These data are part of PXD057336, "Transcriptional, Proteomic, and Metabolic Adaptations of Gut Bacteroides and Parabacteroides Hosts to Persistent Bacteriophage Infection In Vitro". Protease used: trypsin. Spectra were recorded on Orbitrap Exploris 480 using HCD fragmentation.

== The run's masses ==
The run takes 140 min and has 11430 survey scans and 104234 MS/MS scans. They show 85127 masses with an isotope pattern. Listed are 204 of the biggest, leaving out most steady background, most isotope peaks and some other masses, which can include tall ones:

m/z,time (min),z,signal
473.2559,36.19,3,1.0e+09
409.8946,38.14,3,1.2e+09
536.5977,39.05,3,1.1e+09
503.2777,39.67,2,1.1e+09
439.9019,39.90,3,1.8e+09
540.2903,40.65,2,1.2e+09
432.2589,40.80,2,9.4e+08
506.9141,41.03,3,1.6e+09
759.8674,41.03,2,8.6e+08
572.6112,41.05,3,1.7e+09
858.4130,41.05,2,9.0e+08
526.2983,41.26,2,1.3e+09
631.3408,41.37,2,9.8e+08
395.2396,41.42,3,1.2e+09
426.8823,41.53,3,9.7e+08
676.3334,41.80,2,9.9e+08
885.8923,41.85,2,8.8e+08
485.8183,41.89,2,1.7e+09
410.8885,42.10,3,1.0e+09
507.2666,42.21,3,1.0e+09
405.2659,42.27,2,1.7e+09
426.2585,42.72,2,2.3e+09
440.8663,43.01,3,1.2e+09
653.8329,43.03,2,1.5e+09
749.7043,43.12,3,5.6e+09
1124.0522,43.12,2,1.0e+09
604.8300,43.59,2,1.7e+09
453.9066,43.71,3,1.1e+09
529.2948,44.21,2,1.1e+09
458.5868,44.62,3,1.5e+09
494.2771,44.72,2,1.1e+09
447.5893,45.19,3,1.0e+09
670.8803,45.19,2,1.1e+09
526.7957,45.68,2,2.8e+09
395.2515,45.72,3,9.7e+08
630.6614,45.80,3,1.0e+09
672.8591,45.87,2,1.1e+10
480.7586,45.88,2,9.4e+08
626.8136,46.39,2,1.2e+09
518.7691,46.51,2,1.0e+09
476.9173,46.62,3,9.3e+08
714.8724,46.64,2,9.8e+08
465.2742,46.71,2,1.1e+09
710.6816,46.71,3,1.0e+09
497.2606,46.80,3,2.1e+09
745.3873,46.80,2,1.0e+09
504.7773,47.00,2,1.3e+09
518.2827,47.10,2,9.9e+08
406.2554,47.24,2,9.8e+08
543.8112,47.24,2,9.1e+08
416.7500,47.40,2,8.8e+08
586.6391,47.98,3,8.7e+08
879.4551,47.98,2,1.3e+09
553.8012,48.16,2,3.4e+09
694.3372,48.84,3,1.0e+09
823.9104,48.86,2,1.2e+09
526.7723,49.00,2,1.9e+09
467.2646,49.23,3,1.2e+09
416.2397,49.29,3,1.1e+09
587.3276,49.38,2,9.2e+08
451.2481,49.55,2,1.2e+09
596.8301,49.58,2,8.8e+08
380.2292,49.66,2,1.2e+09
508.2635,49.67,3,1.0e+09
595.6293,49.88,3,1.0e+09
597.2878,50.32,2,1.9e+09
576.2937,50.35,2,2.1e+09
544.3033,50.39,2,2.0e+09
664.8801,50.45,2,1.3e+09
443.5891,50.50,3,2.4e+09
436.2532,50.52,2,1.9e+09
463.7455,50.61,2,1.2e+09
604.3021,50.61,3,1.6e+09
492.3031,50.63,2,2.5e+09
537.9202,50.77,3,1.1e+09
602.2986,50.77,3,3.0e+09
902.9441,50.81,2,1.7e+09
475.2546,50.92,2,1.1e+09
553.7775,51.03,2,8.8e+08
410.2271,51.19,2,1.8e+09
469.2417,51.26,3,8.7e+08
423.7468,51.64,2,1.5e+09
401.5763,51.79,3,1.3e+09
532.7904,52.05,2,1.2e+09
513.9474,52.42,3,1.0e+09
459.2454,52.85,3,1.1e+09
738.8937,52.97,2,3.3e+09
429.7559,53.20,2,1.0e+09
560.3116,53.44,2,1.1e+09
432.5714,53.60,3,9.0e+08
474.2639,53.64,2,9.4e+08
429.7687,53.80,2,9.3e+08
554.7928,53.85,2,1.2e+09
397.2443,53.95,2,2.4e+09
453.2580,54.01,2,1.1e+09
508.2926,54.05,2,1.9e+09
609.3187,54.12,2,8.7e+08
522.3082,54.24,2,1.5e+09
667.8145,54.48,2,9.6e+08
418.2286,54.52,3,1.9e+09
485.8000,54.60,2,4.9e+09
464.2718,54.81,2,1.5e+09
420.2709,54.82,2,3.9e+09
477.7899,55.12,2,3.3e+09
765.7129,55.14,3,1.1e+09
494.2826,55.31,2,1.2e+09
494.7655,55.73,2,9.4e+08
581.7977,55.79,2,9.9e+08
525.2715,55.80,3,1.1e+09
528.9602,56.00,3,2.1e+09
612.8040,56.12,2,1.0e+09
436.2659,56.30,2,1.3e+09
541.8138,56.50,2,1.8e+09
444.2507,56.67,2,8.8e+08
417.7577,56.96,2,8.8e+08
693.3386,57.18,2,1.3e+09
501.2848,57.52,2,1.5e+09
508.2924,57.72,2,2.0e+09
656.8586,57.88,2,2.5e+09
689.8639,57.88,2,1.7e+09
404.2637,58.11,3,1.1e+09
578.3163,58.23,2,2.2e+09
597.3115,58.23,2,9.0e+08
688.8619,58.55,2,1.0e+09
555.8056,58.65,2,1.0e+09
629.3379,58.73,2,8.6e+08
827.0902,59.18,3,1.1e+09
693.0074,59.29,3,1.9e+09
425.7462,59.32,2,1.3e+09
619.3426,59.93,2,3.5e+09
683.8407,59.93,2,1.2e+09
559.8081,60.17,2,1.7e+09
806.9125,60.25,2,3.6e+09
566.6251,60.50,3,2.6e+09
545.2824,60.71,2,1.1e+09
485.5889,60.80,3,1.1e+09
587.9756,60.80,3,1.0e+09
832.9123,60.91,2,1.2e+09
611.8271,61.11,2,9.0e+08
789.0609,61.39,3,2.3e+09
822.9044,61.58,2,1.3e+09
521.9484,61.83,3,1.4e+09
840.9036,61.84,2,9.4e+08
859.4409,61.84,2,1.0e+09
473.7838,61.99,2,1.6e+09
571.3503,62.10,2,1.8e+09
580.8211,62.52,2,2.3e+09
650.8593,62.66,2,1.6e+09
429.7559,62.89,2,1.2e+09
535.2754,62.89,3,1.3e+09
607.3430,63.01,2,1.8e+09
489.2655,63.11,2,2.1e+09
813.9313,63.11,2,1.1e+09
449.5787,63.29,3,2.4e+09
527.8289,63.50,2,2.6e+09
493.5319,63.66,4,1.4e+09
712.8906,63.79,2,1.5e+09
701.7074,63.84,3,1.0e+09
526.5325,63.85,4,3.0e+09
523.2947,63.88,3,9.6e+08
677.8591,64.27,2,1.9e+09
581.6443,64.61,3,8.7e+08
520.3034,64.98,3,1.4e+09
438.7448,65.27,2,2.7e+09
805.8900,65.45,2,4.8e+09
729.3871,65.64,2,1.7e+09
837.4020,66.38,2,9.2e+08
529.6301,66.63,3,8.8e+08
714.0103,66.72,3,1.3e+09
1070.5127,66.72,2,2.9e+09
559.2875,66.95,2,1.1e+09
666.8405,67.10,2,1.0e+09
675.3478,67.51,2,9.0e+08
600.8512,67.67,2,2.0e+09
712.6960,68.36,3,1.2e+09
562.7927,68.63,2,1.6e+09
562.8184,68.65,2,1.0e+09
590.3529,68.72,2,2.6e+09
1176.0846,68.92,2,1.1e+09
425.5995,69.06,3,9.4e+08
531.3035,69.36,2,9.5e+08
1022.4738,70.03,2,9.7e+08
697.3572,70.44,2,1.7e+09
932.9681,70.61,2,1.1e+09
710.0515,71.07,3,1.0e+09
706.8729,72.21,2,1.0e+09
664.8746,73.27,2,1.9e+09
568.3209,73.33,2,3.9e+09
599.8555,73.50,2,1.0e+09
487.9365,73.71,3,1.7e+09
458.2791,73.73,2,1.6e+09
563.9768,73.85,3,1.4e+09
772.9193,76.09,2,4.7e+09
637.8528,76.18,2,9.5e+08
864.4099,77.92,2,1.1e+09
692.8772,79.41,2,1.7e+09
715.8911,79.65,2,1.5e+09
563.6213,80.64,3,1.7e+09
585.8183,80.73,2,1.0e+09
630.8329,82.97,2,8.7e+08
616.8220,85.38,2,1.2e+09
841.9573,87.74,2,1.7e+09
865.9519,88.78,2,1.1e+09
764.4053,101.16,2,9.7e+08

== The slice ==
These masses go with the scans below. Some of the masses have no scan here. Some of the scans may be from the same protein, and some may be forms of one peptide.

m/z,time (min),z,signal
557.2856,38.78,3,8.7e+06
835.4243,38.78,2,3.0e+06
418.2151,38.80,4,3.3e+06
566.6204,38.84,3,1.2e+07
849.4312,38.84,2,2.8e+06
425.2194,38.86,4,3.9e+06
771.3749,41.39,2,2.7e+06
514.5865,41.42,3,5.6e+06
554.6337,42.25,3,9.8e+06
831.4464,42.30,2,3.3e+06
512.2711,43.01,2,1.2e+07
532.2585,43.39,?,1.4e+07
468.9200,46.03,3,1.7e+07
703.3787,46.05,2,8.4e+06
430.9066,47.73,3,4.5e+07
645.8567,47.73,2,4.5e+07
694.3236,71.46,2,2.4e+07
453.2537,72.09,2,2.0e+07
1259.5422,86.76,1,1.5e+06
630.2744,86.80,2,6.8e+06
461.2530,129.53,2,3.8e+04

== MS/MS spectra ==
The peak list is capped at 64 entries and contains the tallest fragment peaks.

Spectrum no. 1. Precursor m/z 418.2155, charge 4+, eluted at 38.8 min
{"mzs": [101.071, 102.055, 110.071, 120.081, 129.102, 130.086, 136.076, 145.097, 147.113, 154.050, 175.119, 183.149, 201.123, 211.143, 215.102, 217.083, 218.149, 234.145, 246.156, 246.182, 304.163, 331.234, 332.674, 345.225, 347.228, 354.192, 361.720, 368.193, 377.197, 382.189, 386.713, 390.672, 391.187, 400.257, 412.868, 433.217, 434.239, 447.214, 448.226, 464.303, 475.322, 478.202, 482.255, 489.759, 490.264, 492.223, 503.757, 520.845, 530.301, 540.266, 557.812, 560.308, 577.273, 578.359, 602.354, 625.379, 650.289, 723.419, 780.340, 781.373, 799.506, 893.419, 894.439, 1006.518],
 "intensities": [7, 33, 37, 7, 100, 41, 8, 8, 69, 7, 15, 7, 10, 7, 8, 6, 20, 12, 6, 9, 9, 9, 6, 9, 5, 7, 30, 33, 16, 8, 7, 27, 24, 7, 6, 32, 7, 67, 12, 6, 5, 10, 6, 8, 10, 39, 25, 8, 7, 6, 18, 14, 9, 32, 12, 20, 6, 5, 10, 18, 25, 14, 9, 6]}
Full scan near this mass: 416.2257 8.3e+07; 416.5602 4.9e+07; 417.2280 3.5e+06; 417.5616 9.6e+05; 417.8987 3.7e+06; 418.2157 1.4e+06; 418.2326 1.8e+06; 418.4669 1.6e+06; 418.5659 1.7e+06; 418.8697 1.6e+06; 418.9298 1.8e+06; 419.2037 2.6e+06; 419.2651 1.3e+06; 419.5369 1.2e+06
Annotated peaks: imm(E) at 102.055, imm(H) at 110.071, y1-H2O at 129.102, y1-NH3 at 130.086, y1 at 147.113, y2-NH3 at 201.123, b2-NH3 at 211.143, y2 at 218.149, y3 at 331.234, b7-H2O++ at 382.189, b12+++ at 447.214, b9-H2O++ at 482.255, y5 at 560.308, b7 at 781.373
Proposed sequence: KVHEETGISENDIAK
Estimated confidence: fairly high
Alternative assignments: none in contention
Source protein: Glycine dehydrogenase (decarboxylating) (gcvP, A0A6N2SGA2, Bacteroides intestinalis)

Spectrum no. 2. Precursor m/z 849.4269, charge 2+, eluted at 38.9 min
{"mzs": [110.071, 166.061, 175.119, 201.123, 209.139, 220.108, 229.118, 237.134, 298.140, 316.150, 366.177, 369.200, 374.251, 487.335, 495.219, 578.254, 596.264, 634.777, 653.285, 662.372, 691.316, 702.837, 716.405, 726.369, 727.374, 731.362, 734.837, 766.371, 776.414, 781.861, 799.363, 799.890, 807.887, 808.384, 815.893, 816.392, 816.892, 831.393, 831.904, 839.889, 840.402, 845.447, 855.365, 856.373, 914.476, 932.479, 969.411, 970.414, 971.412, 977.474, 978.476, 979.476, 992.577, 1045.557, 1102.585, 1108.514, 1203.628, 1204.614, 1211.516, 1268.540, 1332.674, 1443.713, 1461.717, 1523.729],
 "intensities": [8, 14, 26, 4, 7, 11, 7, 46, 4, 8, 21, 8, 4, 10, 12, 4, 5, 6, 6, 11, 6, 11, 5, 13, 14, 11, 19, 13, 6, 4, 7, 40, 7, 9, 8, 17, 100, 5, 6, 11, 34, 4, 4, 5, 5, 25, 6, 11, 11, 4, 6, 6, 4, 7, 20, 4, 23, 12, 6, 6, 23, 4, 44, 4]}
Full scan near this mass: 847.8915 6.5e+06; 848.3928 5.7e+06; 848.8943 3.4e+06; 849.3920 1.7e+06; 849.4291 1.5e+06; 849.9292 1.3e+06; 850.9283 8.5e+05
Annotated peaks: imm(H) at 110.071, y1 at 175.119, IS internal at 201.123, a2 at 209.139, b2 at 237.134, b3 at 366.177, y3 at 374.251, y4 at 487.335, b4 at 495.219, b5-H2O at 578.254, b5 at 596.264, b6 at 653.285, y6 at 716.405, y13++ at 731.362, b7 at 766.371, y14++ at 799.890, y7 at 845.447, y8-H2O at 914.476, y8 at 932.479, y9 at 1045.557, y10 at 1102.585, y11 at 1203.628, b11 at 1211.516, y12 at 1332.674, y13-H2O at 1443.713, y13 at 1461.717, b14 at 1523.729
Proposed sequence: VHEETGISENDIAKR
Estimated confidence: high
Alternative assignments: none in contention
Source protein: Glycine dehydrogenase (decarboxylating) (gcvP, A0A6N2SGA2, Bacteroides intestinalis)
Looks chimeric with: VESLC[Carbamidomethyl]EHNPM[Oxidation]LGHR, 2+, precursor 847.89. Ions: b2 at 229.118, b3 at 316.150, y3 at 369.200, y6 at 726.369, b7 at 855.365, b8 at 969.411, y8 at 977.474

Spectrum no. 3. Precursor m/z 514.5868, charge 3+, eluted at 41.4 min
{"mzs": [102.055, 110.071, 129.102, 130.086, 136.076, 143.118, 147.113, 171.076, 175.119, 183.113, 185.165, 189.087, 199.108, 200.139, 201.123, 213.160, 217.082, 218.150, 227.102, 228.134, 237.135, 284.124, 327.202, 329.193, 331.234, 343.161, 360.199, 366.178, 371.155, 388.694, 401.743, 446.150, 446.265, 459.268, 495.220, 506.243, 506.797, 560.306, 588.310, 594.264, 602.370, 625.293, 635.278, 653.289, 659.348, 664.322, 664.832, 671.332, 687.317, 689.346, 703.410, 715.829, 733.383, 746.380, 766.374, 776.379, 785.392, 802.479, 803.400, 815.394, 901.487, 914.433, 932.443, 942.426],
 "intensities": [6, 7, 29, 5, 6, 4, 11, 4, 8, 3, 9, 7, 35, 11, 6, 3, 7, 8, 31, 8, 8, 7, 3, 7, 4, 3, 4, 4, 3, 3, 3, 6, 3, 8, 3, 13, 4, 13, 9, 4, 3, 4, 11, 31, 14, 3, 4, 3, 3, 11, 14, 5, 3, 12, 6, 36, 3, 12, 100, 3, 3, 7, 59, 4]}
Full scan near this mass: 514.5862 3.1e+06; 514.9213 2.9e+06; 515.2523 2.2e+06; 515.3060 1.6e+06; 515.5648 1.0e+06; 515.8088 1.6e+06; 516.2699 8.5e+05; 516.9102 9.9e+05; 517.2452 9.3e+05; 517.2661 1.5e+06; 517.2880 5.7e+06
Relative to scan 1, this peptide measures about 128.09 Da lighter. Recurring here: that scan's y1, y2, y3 and y5. Shifted by that mass: that scan's b7 to 653.289 (b6 here).
Annotated peaks: imm(E) at 102.055, imm(H) at 110.071, y1-H2O at 129.102, y1-NH3 at 130.086, y1 at 147.113, y2-H2O at 200.139, y2-NH3 at 201.123, y2 at 218.150, b2 at 237.135, y3 at 331.234, NDI internal at 343.161, b3 at 366.178, y7++ at 388.694, SEND internal at 446.150, y4 at 446.265, b4 at 495.220, y5 at 560.306, a6 at 625.293, b6-H2O at 635.278, b6 at 653.289, y6-H2O at 671.332, y6 at 689.346, b7 at 766.374, y7 at 776.379
Proposed sequence: VHEETGISENDIAK
Estimated confidence: high
Alternative assignments: none in contention
Source protein: Glycine dehydrogenase (decarboxylating) (gcvP, A0A6N2SGA2, Bacteroides intestinalis)

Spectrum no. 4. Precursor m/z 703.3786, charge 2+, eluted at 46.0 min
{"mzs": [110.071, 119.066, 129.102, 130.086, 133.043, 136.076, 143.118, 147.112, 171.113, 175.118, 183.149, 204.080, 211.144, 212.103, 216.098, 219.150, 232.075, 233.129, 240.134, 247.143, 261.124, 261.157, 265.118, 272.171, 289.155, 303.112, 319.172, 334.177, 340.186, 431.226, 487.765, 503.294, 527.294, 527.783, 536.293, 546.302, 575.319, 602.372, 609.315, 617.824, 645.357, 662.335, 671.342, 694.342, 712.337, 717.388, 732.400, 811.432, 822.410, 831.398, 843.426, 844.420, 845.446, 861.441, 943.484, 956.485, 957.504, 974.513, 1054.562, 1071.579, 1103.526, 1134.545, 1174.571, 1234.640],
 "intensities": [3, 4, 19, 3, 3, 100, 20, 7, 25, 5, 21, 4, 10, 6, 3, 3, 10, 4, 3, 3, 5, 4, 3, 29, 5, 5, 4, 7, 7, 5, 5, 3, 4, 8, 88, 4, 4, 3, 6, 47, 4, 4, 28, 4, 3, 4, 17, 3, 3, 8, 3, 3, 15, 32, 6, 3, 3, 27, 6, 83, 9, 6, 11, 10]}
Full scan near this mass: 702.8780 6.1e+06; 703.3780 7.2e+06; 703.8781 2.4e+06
Annotated peaks: y1-H2O at 129.102, y1-NH3 at 130.086, imm(Y) at 136.076, a2 at 143.118, y1 at 147.112, b2 at 171.113, PI-CO internal at 183.149, PI internal at 211.144, YP-CO internal at 233.129, YP internal at 261.124, y2 at 261.157, b3 at 334.177, PIE internal at 340.186, b4 at 431.226, y8++ at 487.765, y9-H2O++ at 527.294, y9-NH3++ at 527.783, y9++ at 536.293, y4 at 546.302, y10-NH3++ at 609.315, y10++ at 617.824, y6 at 732.400, y7-H2O at 843.426, y7-NH3 at 844.420, y7 at 861.441, y8-NH3 at 957.504, y9-NH3 at 1054.562, y9 at 1071.579, y10 at 1234.640
Proposed sequence: AVYPIESVRENK selected as M+1
Estimated confidence: high
Alternative assignments: none in contention
Source protein: Glycine dehydrogenase (decarboxylating) (gcvP, A0A6N2SGA2, Bacteroides intestinalis)

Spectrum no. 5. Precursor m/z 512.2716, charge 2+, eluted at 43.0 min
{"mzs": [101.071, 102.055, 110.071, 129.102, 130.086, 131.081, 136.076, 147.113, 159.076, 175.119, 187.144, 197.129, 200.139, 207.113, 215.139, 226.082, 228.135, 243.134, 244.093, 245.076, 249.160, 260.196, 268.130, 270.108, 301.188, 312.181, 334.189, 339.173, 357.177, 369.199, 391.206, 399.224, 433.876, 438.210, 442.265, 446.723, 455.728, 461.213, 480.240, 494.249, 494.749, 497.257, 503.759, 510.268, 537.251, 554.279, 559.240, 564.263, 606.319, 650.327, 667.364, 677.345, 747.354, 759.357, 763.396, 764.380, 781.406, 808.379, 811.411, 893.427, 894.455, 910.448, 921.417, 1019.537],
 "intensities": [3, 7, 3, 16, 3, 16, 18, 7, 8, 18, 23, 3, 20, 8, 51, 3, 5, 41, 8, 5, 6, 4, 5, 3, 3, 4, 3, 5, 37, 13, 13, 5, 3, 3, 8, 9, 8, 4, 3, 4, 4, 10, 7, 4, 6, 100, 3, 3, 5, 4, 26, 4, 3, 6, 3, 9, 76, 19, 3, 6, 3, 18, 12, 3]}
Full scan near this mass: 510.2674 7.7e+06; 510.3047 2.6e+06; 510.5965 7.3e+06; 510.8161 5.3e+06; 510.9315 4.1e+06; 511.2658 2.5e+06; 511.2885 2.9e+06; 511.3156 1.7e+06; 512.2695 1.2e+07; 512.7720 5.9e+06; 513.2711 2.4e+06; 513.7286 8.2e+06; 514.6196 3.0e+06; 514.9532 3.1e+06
Annotated peaks: imm(Q) at 101.071, imm(E) at 102.055, imm(H) at 110.071, y1 at 175.119, NI-CO internal at 200.139, a2 at 215.139, EN-H2O internal at 226.082, NI internal at 228.135, b2 at 243.134, EN internal at 244.093, y2 at 312.181, y6++ at 334.189, b3 at 357.177, y3 at 369.199, y7++ at 391.206, y8-H2O++ at 446.723, y8++ at 455.728, y4 at 497.257, prec-NH3++ at 503.759, y5-NH3 at 537.251, y5 at 554.279, y6 at 667.364, y7-NH3 at 764.380, y7 at 781.406, y8-NH3 at 893.427, y8 at 910.448
Proposed sequence: LENIGQGHR
Estimated confidence: high
Alternative assignments: none in contention
Source protein: Glycine dehydrogenase (decarboxylating) (gcvP, A0A6N2SGA2, Bacteroides intestinalis)

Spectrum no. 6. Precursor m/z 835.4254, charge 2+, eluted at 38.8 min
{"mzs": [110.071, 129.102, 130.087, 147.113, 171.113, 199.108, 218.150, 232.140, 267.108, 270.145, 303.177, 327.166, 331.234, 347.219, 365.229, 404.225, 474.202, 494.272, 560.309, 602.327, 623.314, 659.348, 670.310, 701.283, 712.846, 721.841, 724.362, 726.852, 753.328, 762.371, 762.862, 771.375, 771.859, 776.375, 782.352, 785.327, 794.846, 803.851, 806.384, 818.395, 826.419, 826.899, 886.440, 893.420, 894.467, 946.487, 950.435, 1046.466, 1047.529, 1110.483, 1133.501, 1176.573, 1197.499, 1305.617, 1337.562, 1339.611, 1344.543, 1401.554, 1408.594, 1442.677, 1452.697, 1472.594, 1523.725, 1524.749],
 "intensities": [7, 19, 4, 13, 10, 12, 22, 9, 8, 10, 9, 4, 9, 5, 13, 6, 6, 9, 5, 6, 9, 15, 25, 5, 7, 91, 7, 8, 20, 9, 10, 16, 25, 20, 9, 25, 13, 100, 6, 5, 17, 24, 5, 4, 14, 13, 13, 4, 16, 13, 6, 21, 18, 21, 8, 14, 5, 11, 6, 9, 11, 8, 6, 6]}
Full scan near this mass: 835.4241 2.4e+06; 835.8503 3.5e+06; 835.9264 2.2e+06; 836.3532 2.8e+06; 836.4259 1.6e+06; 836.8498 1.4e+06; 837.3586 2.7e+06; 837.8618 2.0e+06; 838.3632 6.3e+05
The same neutral mass as scan 1, at another charge and at about the same time. The peaks in common include that scan's y1, y2, y3 and y5.
Annotated peaks: imm(H) at 110.071, y1-H2O at 129.102, y1-NH3 at 130.087, y1 at 147.113, GI internal at 171.113, y2 at 218.150, HE internal at 267.108, y3 at 331.234, b3-H2O at 347.219, b3 at 365.229, b4 at 494.272, y5 at 560.309, b5 at 623.314, b12++ at 670.310, y13++ at 721.841, b6 at 724.362, b13++ at 726.852, b14++ at 762.371, y14-NH3++ at 762.862, y14++ at 771.375, y7 at 776.375, prec-H2O++ at 826.419, b8 at 894.467, y9 at 946.487, y10 at 1047.529, y11 at 1176.573, y12 at 1305.617, b12 at 1339.611, y13 at 1442.677, b13 at 1452.697, b14 at 1523.725
Proposed sequence: KVHEETGISENDIAK
Estimated confidence: high
Alternative assignments: none in contention
Source protein: Glycine dehydrogenase (decarboxylating) (gcvP, A0A6N2SGA2, Bacteroides intestinalis)
Looks chimeric with: TPAGM[Oxidation]SC[Carbamidomethyl]GSM[Oxidation]GPTTAGR, 2+, precursor 835.85. Ions: b2 at 199.108, y2 at 232.140, b3 at 270.145, y3 at 303.177, b4 at 327.166, y4 at 404.225, b5 at 474.202, y6 at 602.327, y7 at 659.348, y8 at 806.384, y9 at 893.420, y10 at 950.435, y12 at 1197.499, y14 at 1401.554, y15 at 1472.594

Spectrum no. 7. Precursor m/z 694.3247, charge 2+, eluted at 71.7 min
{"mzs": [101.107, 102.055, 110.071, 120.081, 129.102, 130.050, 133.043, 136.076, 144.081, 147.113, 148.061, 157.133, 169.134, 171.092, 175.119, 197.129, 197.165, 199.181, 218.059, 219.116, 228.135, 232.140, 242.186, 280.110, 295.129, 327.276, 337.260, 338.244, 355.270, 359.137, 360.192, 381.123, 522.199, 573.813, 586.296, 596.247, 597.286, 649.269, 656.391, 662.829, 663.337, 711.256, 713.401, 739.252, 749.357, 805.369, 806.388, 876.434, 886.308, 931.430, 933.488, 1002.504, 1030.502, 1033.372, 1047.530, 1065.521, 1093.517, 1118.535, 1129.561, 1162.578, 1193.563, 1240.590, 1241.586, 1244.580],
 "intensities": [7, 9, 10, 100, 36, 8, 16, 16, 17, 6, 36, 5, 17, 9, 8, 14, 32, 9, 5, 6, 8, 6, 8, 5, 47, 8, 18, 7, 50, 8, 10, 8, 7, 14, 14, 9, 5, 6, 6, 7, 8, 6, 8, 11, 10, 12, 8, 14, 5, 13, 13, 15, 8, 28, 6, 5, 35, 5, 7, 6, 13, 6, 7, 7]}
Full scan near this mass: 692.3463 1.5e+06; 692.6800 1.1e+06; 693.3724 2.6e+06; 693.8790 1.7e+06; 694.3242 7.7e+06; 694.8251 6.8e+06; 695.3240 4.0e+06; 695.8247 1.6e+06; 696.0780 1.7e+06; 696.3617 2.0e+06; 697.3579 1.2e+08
Annotated peaks: a1 at 101.107, imm(E) at 102.055, imm(F) at 120.081, y1-H2O at 130.050, imm(C(cam)) at 133.043, imm(Y) at 136.076, y1 at 148.061, GC[Carbamidomethyl] internal at 218.059, b2 at 242.186, y2 at 295.129, a3 at 327.276, b3-H2O at 337.260, b3-NH3 at 338.244, b3 at 355.270, PTC[Carbamidomethyl] internal at 359.137, C[Carbamidomethyl]YG internal at 381.123, PTC[Carbamidomethyl]Y internal at 522.199, b6 at 713.401, PTC[Carbamidomethyl]YGC[Carbamidomethyl] internal at 739.252, b8 at 933.488, y8 at 1033.372, a9 at 1065.521, b9 at 1093.517, b10 at 1240.590, b10 isotope at 1241.586
Proposed sequence: KLLPTC[Carbamidomethyl]YGC[Carbamidomethyl]FE
Estimated confidence: high
Alternative assignments: none in contention
Source protein: Glycine dehydrogenase (decarboxylating) (gcvP, A0A6N2SGA2, Bacteroides intestinalis)

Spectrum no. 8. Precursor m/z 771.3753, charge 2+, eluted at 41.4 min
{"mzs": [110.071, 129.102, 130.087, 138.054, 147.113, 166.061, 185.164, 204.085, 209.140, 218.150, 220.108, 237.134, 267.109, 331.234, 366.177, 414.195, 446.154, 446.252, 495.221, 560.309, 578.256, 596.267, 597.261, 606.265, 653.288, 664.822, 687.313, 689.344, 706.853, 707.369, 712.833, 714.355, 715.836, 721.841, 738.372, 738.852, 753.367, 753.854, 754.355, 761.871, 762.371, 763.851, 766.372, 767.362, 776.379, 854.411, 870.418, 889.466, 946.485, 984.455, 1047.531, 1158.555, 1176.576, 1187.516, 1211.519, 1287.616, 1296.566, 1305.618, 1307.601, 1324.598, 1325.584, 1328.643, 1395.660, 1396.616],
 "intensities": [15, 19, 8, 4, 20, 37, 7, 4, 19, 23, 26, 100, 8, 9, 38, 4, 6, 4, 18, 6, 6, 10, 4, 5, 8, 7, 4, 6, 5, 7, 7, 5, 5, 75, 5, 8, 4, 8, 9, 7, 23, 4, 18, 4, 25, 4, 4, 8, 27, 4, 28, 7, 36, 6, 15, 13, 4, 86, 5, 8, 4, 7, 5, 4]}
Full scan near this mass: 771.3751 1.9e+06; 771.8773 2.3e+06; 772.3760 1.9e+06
Same neutral mass as scan 3, at another charge and at about the same time. The peaks in common include scan 3's b6, b7, y1, y2, y3, y5, y6 and y7.
Annotated peaks: imm(H) at 110.071, y1-H2O at 129.102, y1-NH3 at 130.087, y1 at 147.113, a2 at 209.140, y2 at 218.150, b2 at 237.134, HE internal at 267.109, y3 at 331.234, b3 at 366.177, SEND internal at 446.154, b4 at 495.221, y5 at 560.309, b5-H2O at 578.256, b5 at 596.267, b11-H2O++ at 597.261, b11++ at 606.265, b6 at 653.288, y6 at 689.344, y13-H2O++ at 712.833, y13++ at 721.841, prec-H2O++ at 762.371, b7 at 766.372, y7 at 776.379, y8 at 889.466, y9 at 946.485, y10 at 1047.531, y11-H2O at 1158.555, y11 at 1176.576, b11 at 1211.519, y12-H2O at 1287.616, y12 at 1305.618, b12 at 1324.598
Proposed sequence: VHEETGISENDIAK
Estimated confidence: high
Alternative assignments: none in contention
Source protein: Glycine dehydrogenase (decarboxylating) (gcvP, A0A6N2SGA2, Bacteroides intestinalis)

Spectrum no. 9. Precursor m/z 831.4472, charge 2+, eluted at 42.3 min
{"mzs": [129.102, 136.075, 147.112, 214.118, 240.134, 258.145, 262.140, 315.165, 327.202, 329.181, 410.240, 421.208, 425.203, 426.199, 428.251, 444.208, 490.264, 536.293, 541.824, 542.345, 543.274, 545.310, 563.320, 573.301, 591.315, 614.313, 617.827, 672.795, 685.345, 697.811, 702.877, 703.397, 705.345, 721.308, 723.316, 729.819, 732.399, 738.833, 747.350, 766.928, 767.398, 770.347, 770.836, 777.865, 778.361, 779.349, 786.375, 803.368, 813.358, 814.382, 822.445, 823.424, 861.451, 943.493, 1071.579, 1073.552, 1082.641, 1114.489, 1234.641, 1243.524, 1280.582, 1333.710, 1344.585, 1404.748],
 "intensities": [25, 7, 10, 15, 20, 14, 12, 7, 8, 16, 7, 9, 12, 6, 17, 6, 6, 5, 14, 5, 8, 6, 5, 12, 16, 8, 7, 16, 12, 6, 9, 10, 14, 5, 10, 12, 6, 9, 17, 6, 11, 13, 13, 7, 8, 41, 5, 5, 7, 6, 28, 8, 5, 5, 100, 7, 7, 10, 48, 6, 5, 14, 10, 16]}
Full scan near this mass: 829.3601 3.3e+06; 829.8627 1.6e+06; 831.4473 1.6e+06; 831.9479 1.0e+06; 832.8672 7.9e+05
Annotated peaks: y1-H2O at 129.102, imm(Y) at 136.075, y1 at 147.112, b2-H2O at 240.134, b2 at 258.145, b3 at 329.181, b4-H2O at 410.240, b4 at 428.251, y9++ at 536.293, a5 at 563.320, b5-H2O at 573.301, b5 at 591.315, y10++ at 617.827, y12++ at 702.877, y6 at 732.399, y13++ at 766.928, prec-H2O++ at 822.445, y9 at 1071.579, y10 at 1234.641, y11 at 1333.710, y12 at 1404.748
Proposed sequence: EKAVYPIESVRENK
Estimated confidence: high
Alternative assignments: none in contention
Source protein: Glycine dehydrogenase (decarboxylating) (gcvP, A0A6N2SGA2, Bacteroides intestinalis)

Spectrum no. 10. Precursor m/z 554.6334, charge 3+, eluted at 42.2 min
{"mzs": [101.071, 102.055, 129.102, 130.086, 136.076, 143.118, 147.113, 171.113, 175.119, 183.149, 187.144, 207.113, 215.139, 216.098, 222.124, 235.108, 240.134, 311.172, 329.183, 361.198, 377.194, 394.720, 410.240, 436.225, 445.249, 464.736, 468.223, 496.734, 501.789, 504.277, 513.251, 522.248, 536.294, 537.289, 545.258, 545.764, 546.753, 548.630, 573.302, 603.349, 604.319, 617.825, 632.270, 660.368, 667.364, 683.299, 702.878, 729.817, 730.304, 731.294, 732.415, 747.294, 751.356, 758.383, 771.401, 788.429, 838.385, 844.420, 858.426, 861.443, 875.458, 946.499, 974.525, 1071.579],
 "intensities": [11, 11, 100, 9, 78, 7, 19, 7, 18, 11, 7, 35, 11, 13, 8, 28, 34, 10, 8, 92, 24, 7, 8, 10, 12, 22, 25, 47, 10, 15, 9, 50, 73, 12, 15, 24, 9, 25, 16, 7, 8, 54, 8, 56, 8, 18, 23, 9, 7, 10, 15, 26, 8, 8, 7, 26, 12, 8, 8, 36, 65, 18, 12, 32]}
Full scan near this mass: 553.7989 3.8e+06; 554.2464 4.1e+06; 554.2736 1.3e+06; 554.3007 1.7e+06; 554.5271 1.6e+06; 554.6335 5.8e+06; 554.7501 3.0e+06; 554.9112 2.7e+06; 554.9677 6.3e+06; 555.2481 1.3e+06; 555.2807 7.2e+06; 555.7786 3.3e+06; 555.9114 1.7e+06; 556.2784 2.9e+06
The same neutral mass as scan 9, at another charge and at about the same time. Recurring here: scan 9's b3, y1, y9, y9++, y10++ and y12++.
Annotated peaks: a1 at 102.055, y1-H2O at 129.102, y1-NH3 at 130.086, imm(Y) at 136.076, y1 at 147.113, b2-H2O at 240.134, b3-H2O at 311.172, b3 at 329.183, b4-H2O at 410.240, y9++ at 536.294, prec-H2O+++ at 548.630, b5-H2O at 573.302, y10++ at 617.825, y11++ at 667.364, y12++ at 702.878, y7-NH3 at 844.420, y7 at 861.443, y8 at 974.525, y9 at 1071.579
Proposed sequence: EKAVYPIESVRENK
Estimated confidence: high
Alternative assignments: none in contention
Source protein: Glycine dehydrogenase (decarboxylating) (gcvP, A0A6N2SGA2, Bacteroides intestinalis)
Looks chimeric with: YASQGVESIR, 2+, precursor 555.28. Ions: y1 at 175.119, b2 at 235.108, y4 at 504.277, y5 at 603.349, y6 at 660.368, y7 at 788.429, y8 at 875.458, y9 at 946.499

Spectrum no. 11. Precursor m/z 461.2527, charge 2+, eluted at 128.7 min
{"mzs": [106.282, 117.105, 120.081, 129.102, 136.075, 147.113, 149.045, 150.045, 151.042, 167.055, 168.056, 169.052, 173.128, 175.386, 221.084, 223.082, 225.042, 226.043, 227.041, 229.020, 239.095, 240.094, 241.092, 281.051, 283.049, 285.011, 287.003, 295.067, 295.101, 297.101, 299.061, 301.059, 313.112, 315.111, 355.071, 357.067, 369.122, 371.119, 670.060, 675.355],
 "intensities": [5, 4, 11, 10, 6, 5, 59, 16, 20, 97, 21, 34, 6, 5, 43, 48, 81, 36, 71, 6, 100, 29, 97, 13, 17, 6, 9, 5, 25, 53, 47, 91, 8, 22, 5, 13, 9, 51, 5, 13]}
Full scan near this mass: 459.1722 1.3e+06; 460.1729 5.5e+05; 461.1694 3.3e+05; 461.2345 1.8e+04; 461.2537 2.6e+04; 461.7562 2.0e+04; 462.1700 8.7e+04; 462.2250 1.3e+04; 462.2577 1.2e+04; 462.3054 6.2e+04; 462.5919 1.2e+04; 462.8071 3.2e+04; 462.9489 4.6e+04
Annotated peaks: no assignments
Proposed sequence: no confident match

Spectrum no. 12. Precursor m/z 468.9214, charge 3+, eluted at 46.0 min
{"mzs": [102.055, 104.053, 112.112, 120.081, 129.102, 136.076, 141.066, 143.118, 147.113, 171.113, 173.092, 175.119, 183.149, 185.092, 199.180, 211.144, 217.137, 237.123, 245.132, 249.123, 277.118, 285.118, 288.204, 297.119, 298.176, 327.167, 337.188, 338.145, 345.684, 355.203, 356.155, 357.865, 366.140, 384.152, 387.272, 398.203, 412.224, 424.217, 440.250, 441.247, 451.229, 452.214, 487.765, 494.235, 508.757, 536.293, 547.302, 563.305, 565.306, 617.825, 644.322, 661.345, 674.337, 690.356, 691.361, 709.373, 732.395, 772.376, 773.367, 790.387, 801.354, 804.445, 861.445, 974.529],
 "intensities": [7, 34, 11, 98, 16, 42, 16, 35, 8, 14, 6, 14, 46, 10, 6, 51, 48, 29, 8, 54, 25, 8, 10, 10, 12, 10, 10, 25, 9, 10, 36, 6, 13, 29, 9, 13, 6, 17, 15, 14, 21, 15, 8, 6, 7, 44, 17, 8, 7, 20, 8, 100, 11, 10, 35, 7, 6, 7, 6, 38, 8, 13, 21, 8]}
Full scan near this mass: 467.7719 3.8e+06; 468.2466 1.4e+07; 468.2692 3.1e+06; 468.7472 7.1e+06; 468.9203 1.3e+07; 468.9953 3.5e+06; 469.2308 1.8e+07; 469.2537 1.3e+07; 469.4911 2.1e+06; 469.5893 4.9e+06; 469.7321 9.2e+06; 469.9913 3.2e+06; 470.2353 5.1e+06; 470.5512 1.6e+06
Against scan 10, this peptide measures about 257.14 Da lighter. Recurring here: that scan's y1, y7, y8, y9++ and y10++.
Annotated peaks: imm(E) at 102.055, y1-H2O at 129.102, imm(Y) at 136.076, a2 at 143.118, y1 at 147.113, b2 at 171.113, y9+++ at 357.865, y8++ at 487.765, y9++ at 536.293, y10++ at 617.825, y6 at 732.395, y7 at 861.445, y8 at 974.529
Proposed sequence: AVYPIESVRENK
Estimated confidence: high
Alternative assignments: none in contention
Source protein: Glycine dehydrogenase (decarboxylating) (gcvP, A0A6N2SGA2, Bacteroides intestinalis)
Looks chimeric with: FENC[Carbamidomethyl]VIR, 2+, precursor 469.23. Ions: y1 at 175.119, b2 at 277.118, y2 at 288.204, y3 at 387.272, y4 at 547.302, y5 at 661.345, y6 at 790.387

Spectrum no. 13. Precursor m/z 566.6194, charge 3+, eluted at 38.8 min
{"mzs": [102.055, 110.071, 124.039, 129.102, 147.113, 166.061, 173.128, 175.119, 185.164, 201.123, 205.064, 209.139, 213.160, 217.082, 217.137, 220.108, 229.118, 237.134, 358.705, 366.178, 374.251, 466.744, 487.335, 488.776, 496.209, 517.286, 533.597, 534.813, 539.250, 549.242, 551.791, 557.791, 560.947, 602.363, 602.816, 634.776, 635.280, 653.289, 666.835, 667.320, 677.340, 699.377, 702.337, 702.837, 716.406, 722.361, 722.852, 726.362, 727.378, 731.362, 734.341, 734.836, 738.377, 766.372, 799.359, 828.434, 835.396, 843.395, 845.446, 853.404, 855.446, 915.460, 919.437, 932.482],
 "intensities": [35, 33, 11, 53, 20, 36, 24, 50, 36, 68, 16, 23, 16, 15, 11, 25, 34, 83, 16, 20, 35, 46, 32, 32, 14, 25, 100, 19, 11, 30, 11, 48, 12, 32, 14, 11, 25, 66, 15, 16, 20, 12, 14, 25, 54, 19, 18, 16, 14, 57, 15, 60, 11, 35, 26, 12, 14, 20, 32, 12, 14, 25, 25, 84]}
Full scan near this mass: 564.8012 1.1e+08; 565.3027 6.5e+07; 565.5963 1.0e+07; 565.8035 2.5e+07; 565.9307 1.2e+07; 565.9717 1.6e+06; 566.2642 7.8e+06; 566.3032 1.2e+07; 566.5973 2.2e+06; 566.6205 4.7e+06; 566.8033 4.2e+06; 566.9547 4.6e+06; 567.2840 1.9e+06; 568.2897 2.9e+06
The same neutral mass as scan 2, at another charge and at about the same time. Shared peaks include that scan's b7, y1, y3, y4, y6, y7, y8 and y13++.
Annotated peaks: imm(E) at 102.055, imm(H) at 110.071, IS-CO internal at 173.128, y1 at 175.119, IS internal at 201.123, a2 at 209.139, SE internal at 217.082, DI internal at 229.118, b2 at 237.134, y6++ at 358.705, b3 at 366.178, y3 at 374.251, y8++ at 466.744, y4 at 487.335, y14+++ at 533.597, y10++ at 551.791, prec-NH3+++ at 560.947, y5 at 602.363, b6-H2O at 635.280, b6 at 653.289, y12++ at 666.835, y6-NH3 at 699.377, y6 at 716.406, y13-H2O++ at 722.361, y13-NH3++ at 722.852, y13++ at 731.362, a7 at 738.377, b7 at 766.372, b8-H2O at 835.396, y7 at 845.446, b8 at 853.404, y8-NH3 at 915.460, y8 at 932.482
Proposed sequence: VHEETGISENDIAKR
Estimated confidence: high
Alternative assignments: none in contention
Source protein: Glycine dehydrogenase (decarboxylating) (gcvP, A0A6N2SGA2, Bacteroides intestinalis)

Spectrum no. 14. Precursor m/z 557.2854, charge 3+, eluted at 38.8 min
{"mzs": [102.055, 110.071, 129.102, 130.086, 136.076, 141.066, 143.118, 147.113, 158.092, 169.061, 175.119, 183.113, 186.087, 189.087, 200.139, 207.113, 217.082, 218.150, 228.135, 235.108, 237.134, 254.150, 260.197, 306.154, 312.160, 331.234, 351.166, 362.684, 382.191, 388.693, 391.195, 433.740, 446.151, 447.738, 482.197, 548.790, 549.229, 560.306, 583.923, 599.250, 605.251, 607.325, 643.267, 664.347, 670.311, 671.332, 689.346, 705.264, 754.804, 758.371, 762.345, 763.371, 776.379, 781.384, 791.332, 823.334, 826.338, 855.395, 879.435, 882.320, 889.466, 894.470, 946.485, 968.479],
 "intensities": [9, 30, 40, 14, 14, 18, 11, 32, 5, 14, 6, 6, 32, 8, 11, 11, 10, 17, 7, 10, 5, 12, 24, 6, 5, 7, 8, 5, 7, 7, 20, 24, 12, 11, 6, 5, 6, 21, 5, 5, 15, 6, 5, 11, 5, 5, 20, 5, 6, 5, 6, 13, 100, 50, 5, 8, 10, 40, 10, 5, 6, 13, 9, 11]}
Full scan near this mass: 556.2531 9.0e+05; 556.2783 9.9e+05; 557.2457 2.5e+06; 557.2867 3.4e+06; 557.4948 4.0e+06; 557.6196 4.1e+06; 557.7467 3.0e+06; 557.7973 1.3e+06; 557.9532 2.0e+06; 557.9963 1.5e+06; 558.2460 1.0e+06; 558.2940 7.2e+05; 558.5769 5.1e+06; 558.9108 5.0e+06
Same neutral mass as scan 1, at another charge and at about the same time. The peaks in common include scan 1's b7, y1, y2, y3 and y5.
Annotated peaks: imm(E) at 102.055, imm(H) at 110.071, y1-H2O at 129.102, y1-NH3 at 130.086, y1 at 147.113, SE-CO internal at 189.087, y2-H2O at 200.139, SE internal at 217.082, y2 at 218.150, VH internal at 237.134, b5++ at 312.160, y3 at 331.234, b6++ at 362.684, b7-H2O++ at 382.191, y7++ at 388.693, b7++ at 391.195, SEND internal at 446.151, b8++ at 447.738, y5 at 560.306, b12++ at 670.311, y6-H2O at 671.332, y6 at 689.346, y7-H2O at 758.371, b7-H2O at 763.371, y7 at 776.379, b7 at 781.384, y8 at 889.466, b8 at 894.470, y9 at 946.485
Proposed sequence: KVHEETGISENDIAK
Estimated confidence: high
Alternative assignments: none in contention
Source protein: Glycine dehydrogenase (decarboxylating) (gcvP, A0A6N2SGA2, Bacteroides intestinalis)

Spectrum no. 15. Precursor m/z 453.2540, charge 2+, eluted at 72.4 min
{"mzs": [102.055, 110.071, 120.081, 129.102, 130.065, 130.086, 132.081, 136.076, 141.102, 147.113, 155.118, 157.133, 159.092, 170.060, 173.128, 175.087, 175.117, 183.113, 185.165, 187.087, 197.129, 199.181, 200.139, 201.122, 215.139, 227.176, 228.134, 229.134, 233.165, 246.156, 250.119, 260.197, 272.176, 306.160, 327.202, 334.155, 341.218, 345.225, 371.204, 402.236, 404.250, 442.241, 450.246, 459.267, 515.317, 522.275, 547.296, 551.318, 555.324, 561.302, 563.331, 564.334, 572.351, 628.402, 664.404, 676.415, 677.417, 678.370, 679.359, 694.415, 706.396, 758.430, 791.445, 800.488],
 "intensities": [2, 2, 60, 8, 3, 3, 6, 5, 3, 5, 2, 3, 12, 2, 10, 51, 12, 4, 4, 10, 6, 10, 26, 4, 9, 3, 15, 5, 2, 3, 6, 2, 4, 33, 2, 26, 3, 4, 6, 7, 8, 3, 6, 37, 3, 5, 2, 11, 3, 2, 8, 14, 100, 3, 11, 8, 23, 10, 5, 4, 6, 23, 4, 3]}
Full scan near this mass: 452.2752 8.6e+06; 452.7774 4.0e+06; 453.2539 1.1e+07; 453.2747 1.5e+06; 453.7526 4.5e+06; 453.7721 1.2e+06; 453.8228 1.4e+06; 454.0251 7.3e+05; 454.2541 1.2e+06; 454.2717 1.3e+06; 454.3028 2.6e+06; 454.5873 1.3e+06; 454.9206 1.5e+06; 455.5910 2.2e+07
Annotated peaks: imm(F) at 120.081, imm(W) at 159.092, y1 at 175.117, y2 at 246.156, a2 at 306.160, INV internal at 327.202, b2 at 334.155, y3 at 345.225, y6-NH3++ at 371.204, y4-NH3 at 442.241, y4 at 459.267, y5-NH3 at 555.324, y5 at 572.351, y6 at 758.430
Proposed sequence: FWINVAR
Estimated confidence: high
Alternative assignments: none in contention
Source protein: Glycine dehydrogenase (decarboxylating) (gcvP, A0A6N2SGA2, Bacteroides intestinalis)
Looks chimeric with: NIIIGFAR, 2+, precursor 452.27. Ions: b2 at 228.134, b3 at 341.218, y4 at 450.246, y5 at 563.331, y6 at 676.415

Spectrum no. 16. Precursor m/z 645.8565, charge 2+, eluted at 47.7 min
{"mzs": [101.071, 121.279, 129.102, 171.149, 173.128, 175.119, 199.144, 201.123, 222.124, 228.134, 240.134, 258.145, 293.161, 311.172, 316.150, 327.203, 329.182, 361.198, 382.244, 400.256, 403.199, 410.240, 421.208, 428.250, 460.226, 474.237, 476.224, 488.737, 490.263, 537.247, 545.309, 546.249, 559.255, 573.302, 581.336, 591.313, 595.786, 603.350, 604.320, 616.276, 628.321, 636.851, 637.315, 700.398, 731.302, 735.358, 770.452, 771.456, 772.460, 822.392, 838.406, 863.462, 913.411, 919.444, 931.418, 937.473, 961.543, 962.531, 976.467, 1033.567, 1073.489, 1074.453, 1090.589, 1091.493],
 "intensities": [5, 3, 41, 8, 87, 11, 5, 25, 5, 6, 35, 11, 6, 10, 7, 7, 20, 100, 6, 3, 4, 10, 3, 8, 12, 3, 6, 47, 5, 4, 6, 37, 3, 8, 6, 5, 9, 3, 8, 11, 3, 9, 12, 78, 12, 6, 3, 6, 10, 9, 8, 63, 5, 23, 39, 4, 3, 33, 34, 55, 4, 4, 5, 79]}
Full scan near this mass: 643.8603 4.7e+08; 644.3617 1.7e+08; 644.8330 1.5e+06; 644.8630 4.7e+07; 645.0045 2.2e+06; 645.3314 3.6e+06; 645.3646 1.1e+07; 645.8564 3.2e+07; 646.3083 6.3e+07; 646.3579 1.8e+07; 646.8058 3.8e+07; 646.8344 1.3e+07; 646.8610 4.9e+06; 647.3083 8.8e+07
Compared with scan 10, this peptide measures about 371.18 Da lighter. Shared peaks include scan 10's b3. Shifted by that mass: scan 10's y7 to 490.263 (y4 here), y8 to 603.350 (y5 here), y9 to 700.398 (y6 here).
Annotated peaks: y1 at 175.119, b2-H2O at 240.134, b2 at 258.145, b3-H2O at 311.172, ESV internal at 316.150, b3 at 329.182, a4 at 400.256, b4-H2O at 410.240, b4 at 428.250, y4 at 490.263, b5-H2O at 573.302, y10++ at 581.336, b5 at 591.313, y5 at 603.350, prec-H2O++ at 636.851, y6 at 700.398, y7 at 863.462, y8 at 962.531, y9 at 1033.567
Proposed sequence: EKAVYPIESVR
Estimated confidence: high
Alternative assignments: none in contention
Source protein: Glycine dehydrogenase (decarboxylating) (gcvP, A0A6N2SGA2, Bacteroides intestinalis)

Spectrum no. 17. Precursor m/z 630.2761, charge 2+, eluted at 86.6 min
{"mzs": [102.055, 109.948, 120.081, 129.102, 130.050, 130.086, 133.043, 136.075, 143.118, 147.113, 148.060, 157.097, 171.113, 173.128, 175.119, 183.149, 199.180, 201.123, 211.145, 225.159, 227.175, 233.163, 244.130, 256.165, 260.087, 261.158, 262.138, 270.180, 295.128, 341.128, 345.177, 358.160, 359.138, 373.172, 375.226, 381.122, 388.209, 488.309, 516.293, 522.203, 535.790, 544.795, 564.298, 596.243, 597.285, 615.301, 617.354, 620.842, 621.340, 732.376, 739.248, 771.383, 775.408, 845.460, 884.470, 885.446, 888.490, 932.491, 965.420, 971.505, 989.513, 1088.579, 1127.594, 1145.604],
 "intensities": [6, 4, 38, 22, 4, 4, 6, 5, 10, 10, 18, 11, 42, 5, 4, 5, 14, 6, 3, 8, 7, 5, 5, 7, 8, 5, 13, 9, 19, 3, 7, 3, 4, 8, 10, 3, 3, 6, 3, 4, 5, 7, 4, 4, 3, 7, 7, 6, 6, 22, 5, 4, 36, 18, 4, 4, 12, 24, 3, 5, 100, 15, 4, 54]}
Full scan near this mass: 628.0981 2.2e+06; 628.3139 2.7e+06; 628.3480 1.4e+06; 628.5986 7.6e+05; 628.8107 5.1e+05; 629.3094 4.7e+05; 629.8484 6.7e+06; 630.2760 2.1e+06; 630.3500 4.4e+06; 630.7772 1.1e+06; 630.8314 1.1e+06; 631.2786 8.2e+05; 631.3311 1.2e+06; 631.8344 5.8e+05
Compared with scan 7, the neutral mass is about 128.10 Da lighter. Shared peaks include scan 7's y1 and y2. Moved by the same mass: scan 7's b3 to 227.175 (b2 here), b9 to 965.420 (b8 here).
Annotated peaks: imm(E) at 102.055, imm(F) at 120.081, y1-H2O at 130.050, imm(C(cam)) at 133.043, imm(Y) at 136.075, y1 at 148.060, a2 at 199.180, b2 at 227.175, y2 at 295.128, b8 at 965.420
Proposed sequence: LLPTC[Carbamidomethyl]YGC[Carbamidomethyl]FE
Estimated confidence: fairly high
Alternative assignments: none in contention
Source protein: Glycine dehydrogenase (decarboxylating) (gcvP, A0A6N2SGA2, Bacteroides intestinalis)
Looks chimeric with: IGVGSLDELIDK, 2+, precursor 629.85. Ions: y1 at 147.113, b2 at 171.113, y2 at 262.138, b3 at 270.180, y3 at 375.226, y4 at 488.309, y5 at 617.354, y6 at 732.376, b8 at 771.383, y7 at 845.460, b9 at 884.470, y8 at 932.491, y9 at 989.513, y10 at 1088.579, y11 at 1145.604

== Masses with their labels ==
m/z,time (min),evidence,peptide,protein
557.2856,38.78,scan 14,KVHEETGISENDIAK,gcvP
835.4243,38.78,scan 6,KVHEETGISENDIAK,gcvP
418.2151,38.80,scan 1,KVHEETGISENDIAK,gcvP
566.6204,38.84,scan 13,VHEETGISENDIAKR,gcvP
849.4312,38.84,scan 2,VHEETGISENDIAKR,gcvP
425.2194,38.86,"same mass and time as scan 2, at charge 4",VHEETGISENDIAKR,gcvP
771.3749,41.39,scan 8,VHEETGISENDIAK,gcvP
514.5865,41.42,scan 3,VHEETGISENDIAK,gcvP
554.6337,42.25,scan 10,EKAVYPIESVRENK,gcvP
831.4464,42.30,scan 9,EKAVYPIESVRENK,gcvP
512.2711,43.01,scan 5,LENIGQGHR,gcvP
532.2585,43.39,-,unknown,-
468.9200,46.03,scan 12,AVYPIESVRENK,gcvP
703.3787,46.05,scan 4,AVYPIESVRENK selected as M+1,gcvP
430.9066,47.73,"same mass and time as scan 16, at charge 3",EKAVYPIESVR,gcvP
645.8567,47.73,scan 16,EKAVYPIESVR,gcvP
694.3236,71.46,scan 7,KLLPTC[Carbamidomethyl]YGC[Carbamidomethyl]FE,gcvP
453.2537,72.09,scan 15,FWINVAR,gcvP
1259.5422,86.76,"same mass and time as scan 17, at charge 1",LLPTC[Carbamidomethyl]YGC[Carbamidomethyl]FE,gcvP
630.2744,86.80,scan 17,LLPTC[Carbamidomethyl]YGC[Carbamidomethyl]FE,gcvP
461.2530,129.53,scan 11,unknown,-

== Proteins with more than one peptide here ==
- Scans 1, 2, 3, 4, 5, 6, 7, 8, 9, 10, 12, 13, 14, 15, 16 and 17: 10 peptides of Glycine dehydrogenase (decarboxylating) (gcvP, A0A6N2SGA2, Bacteroides intestinalis). These scans cover residues 583-591, 812-827, 910-930 and 939-949 of its 949 residues.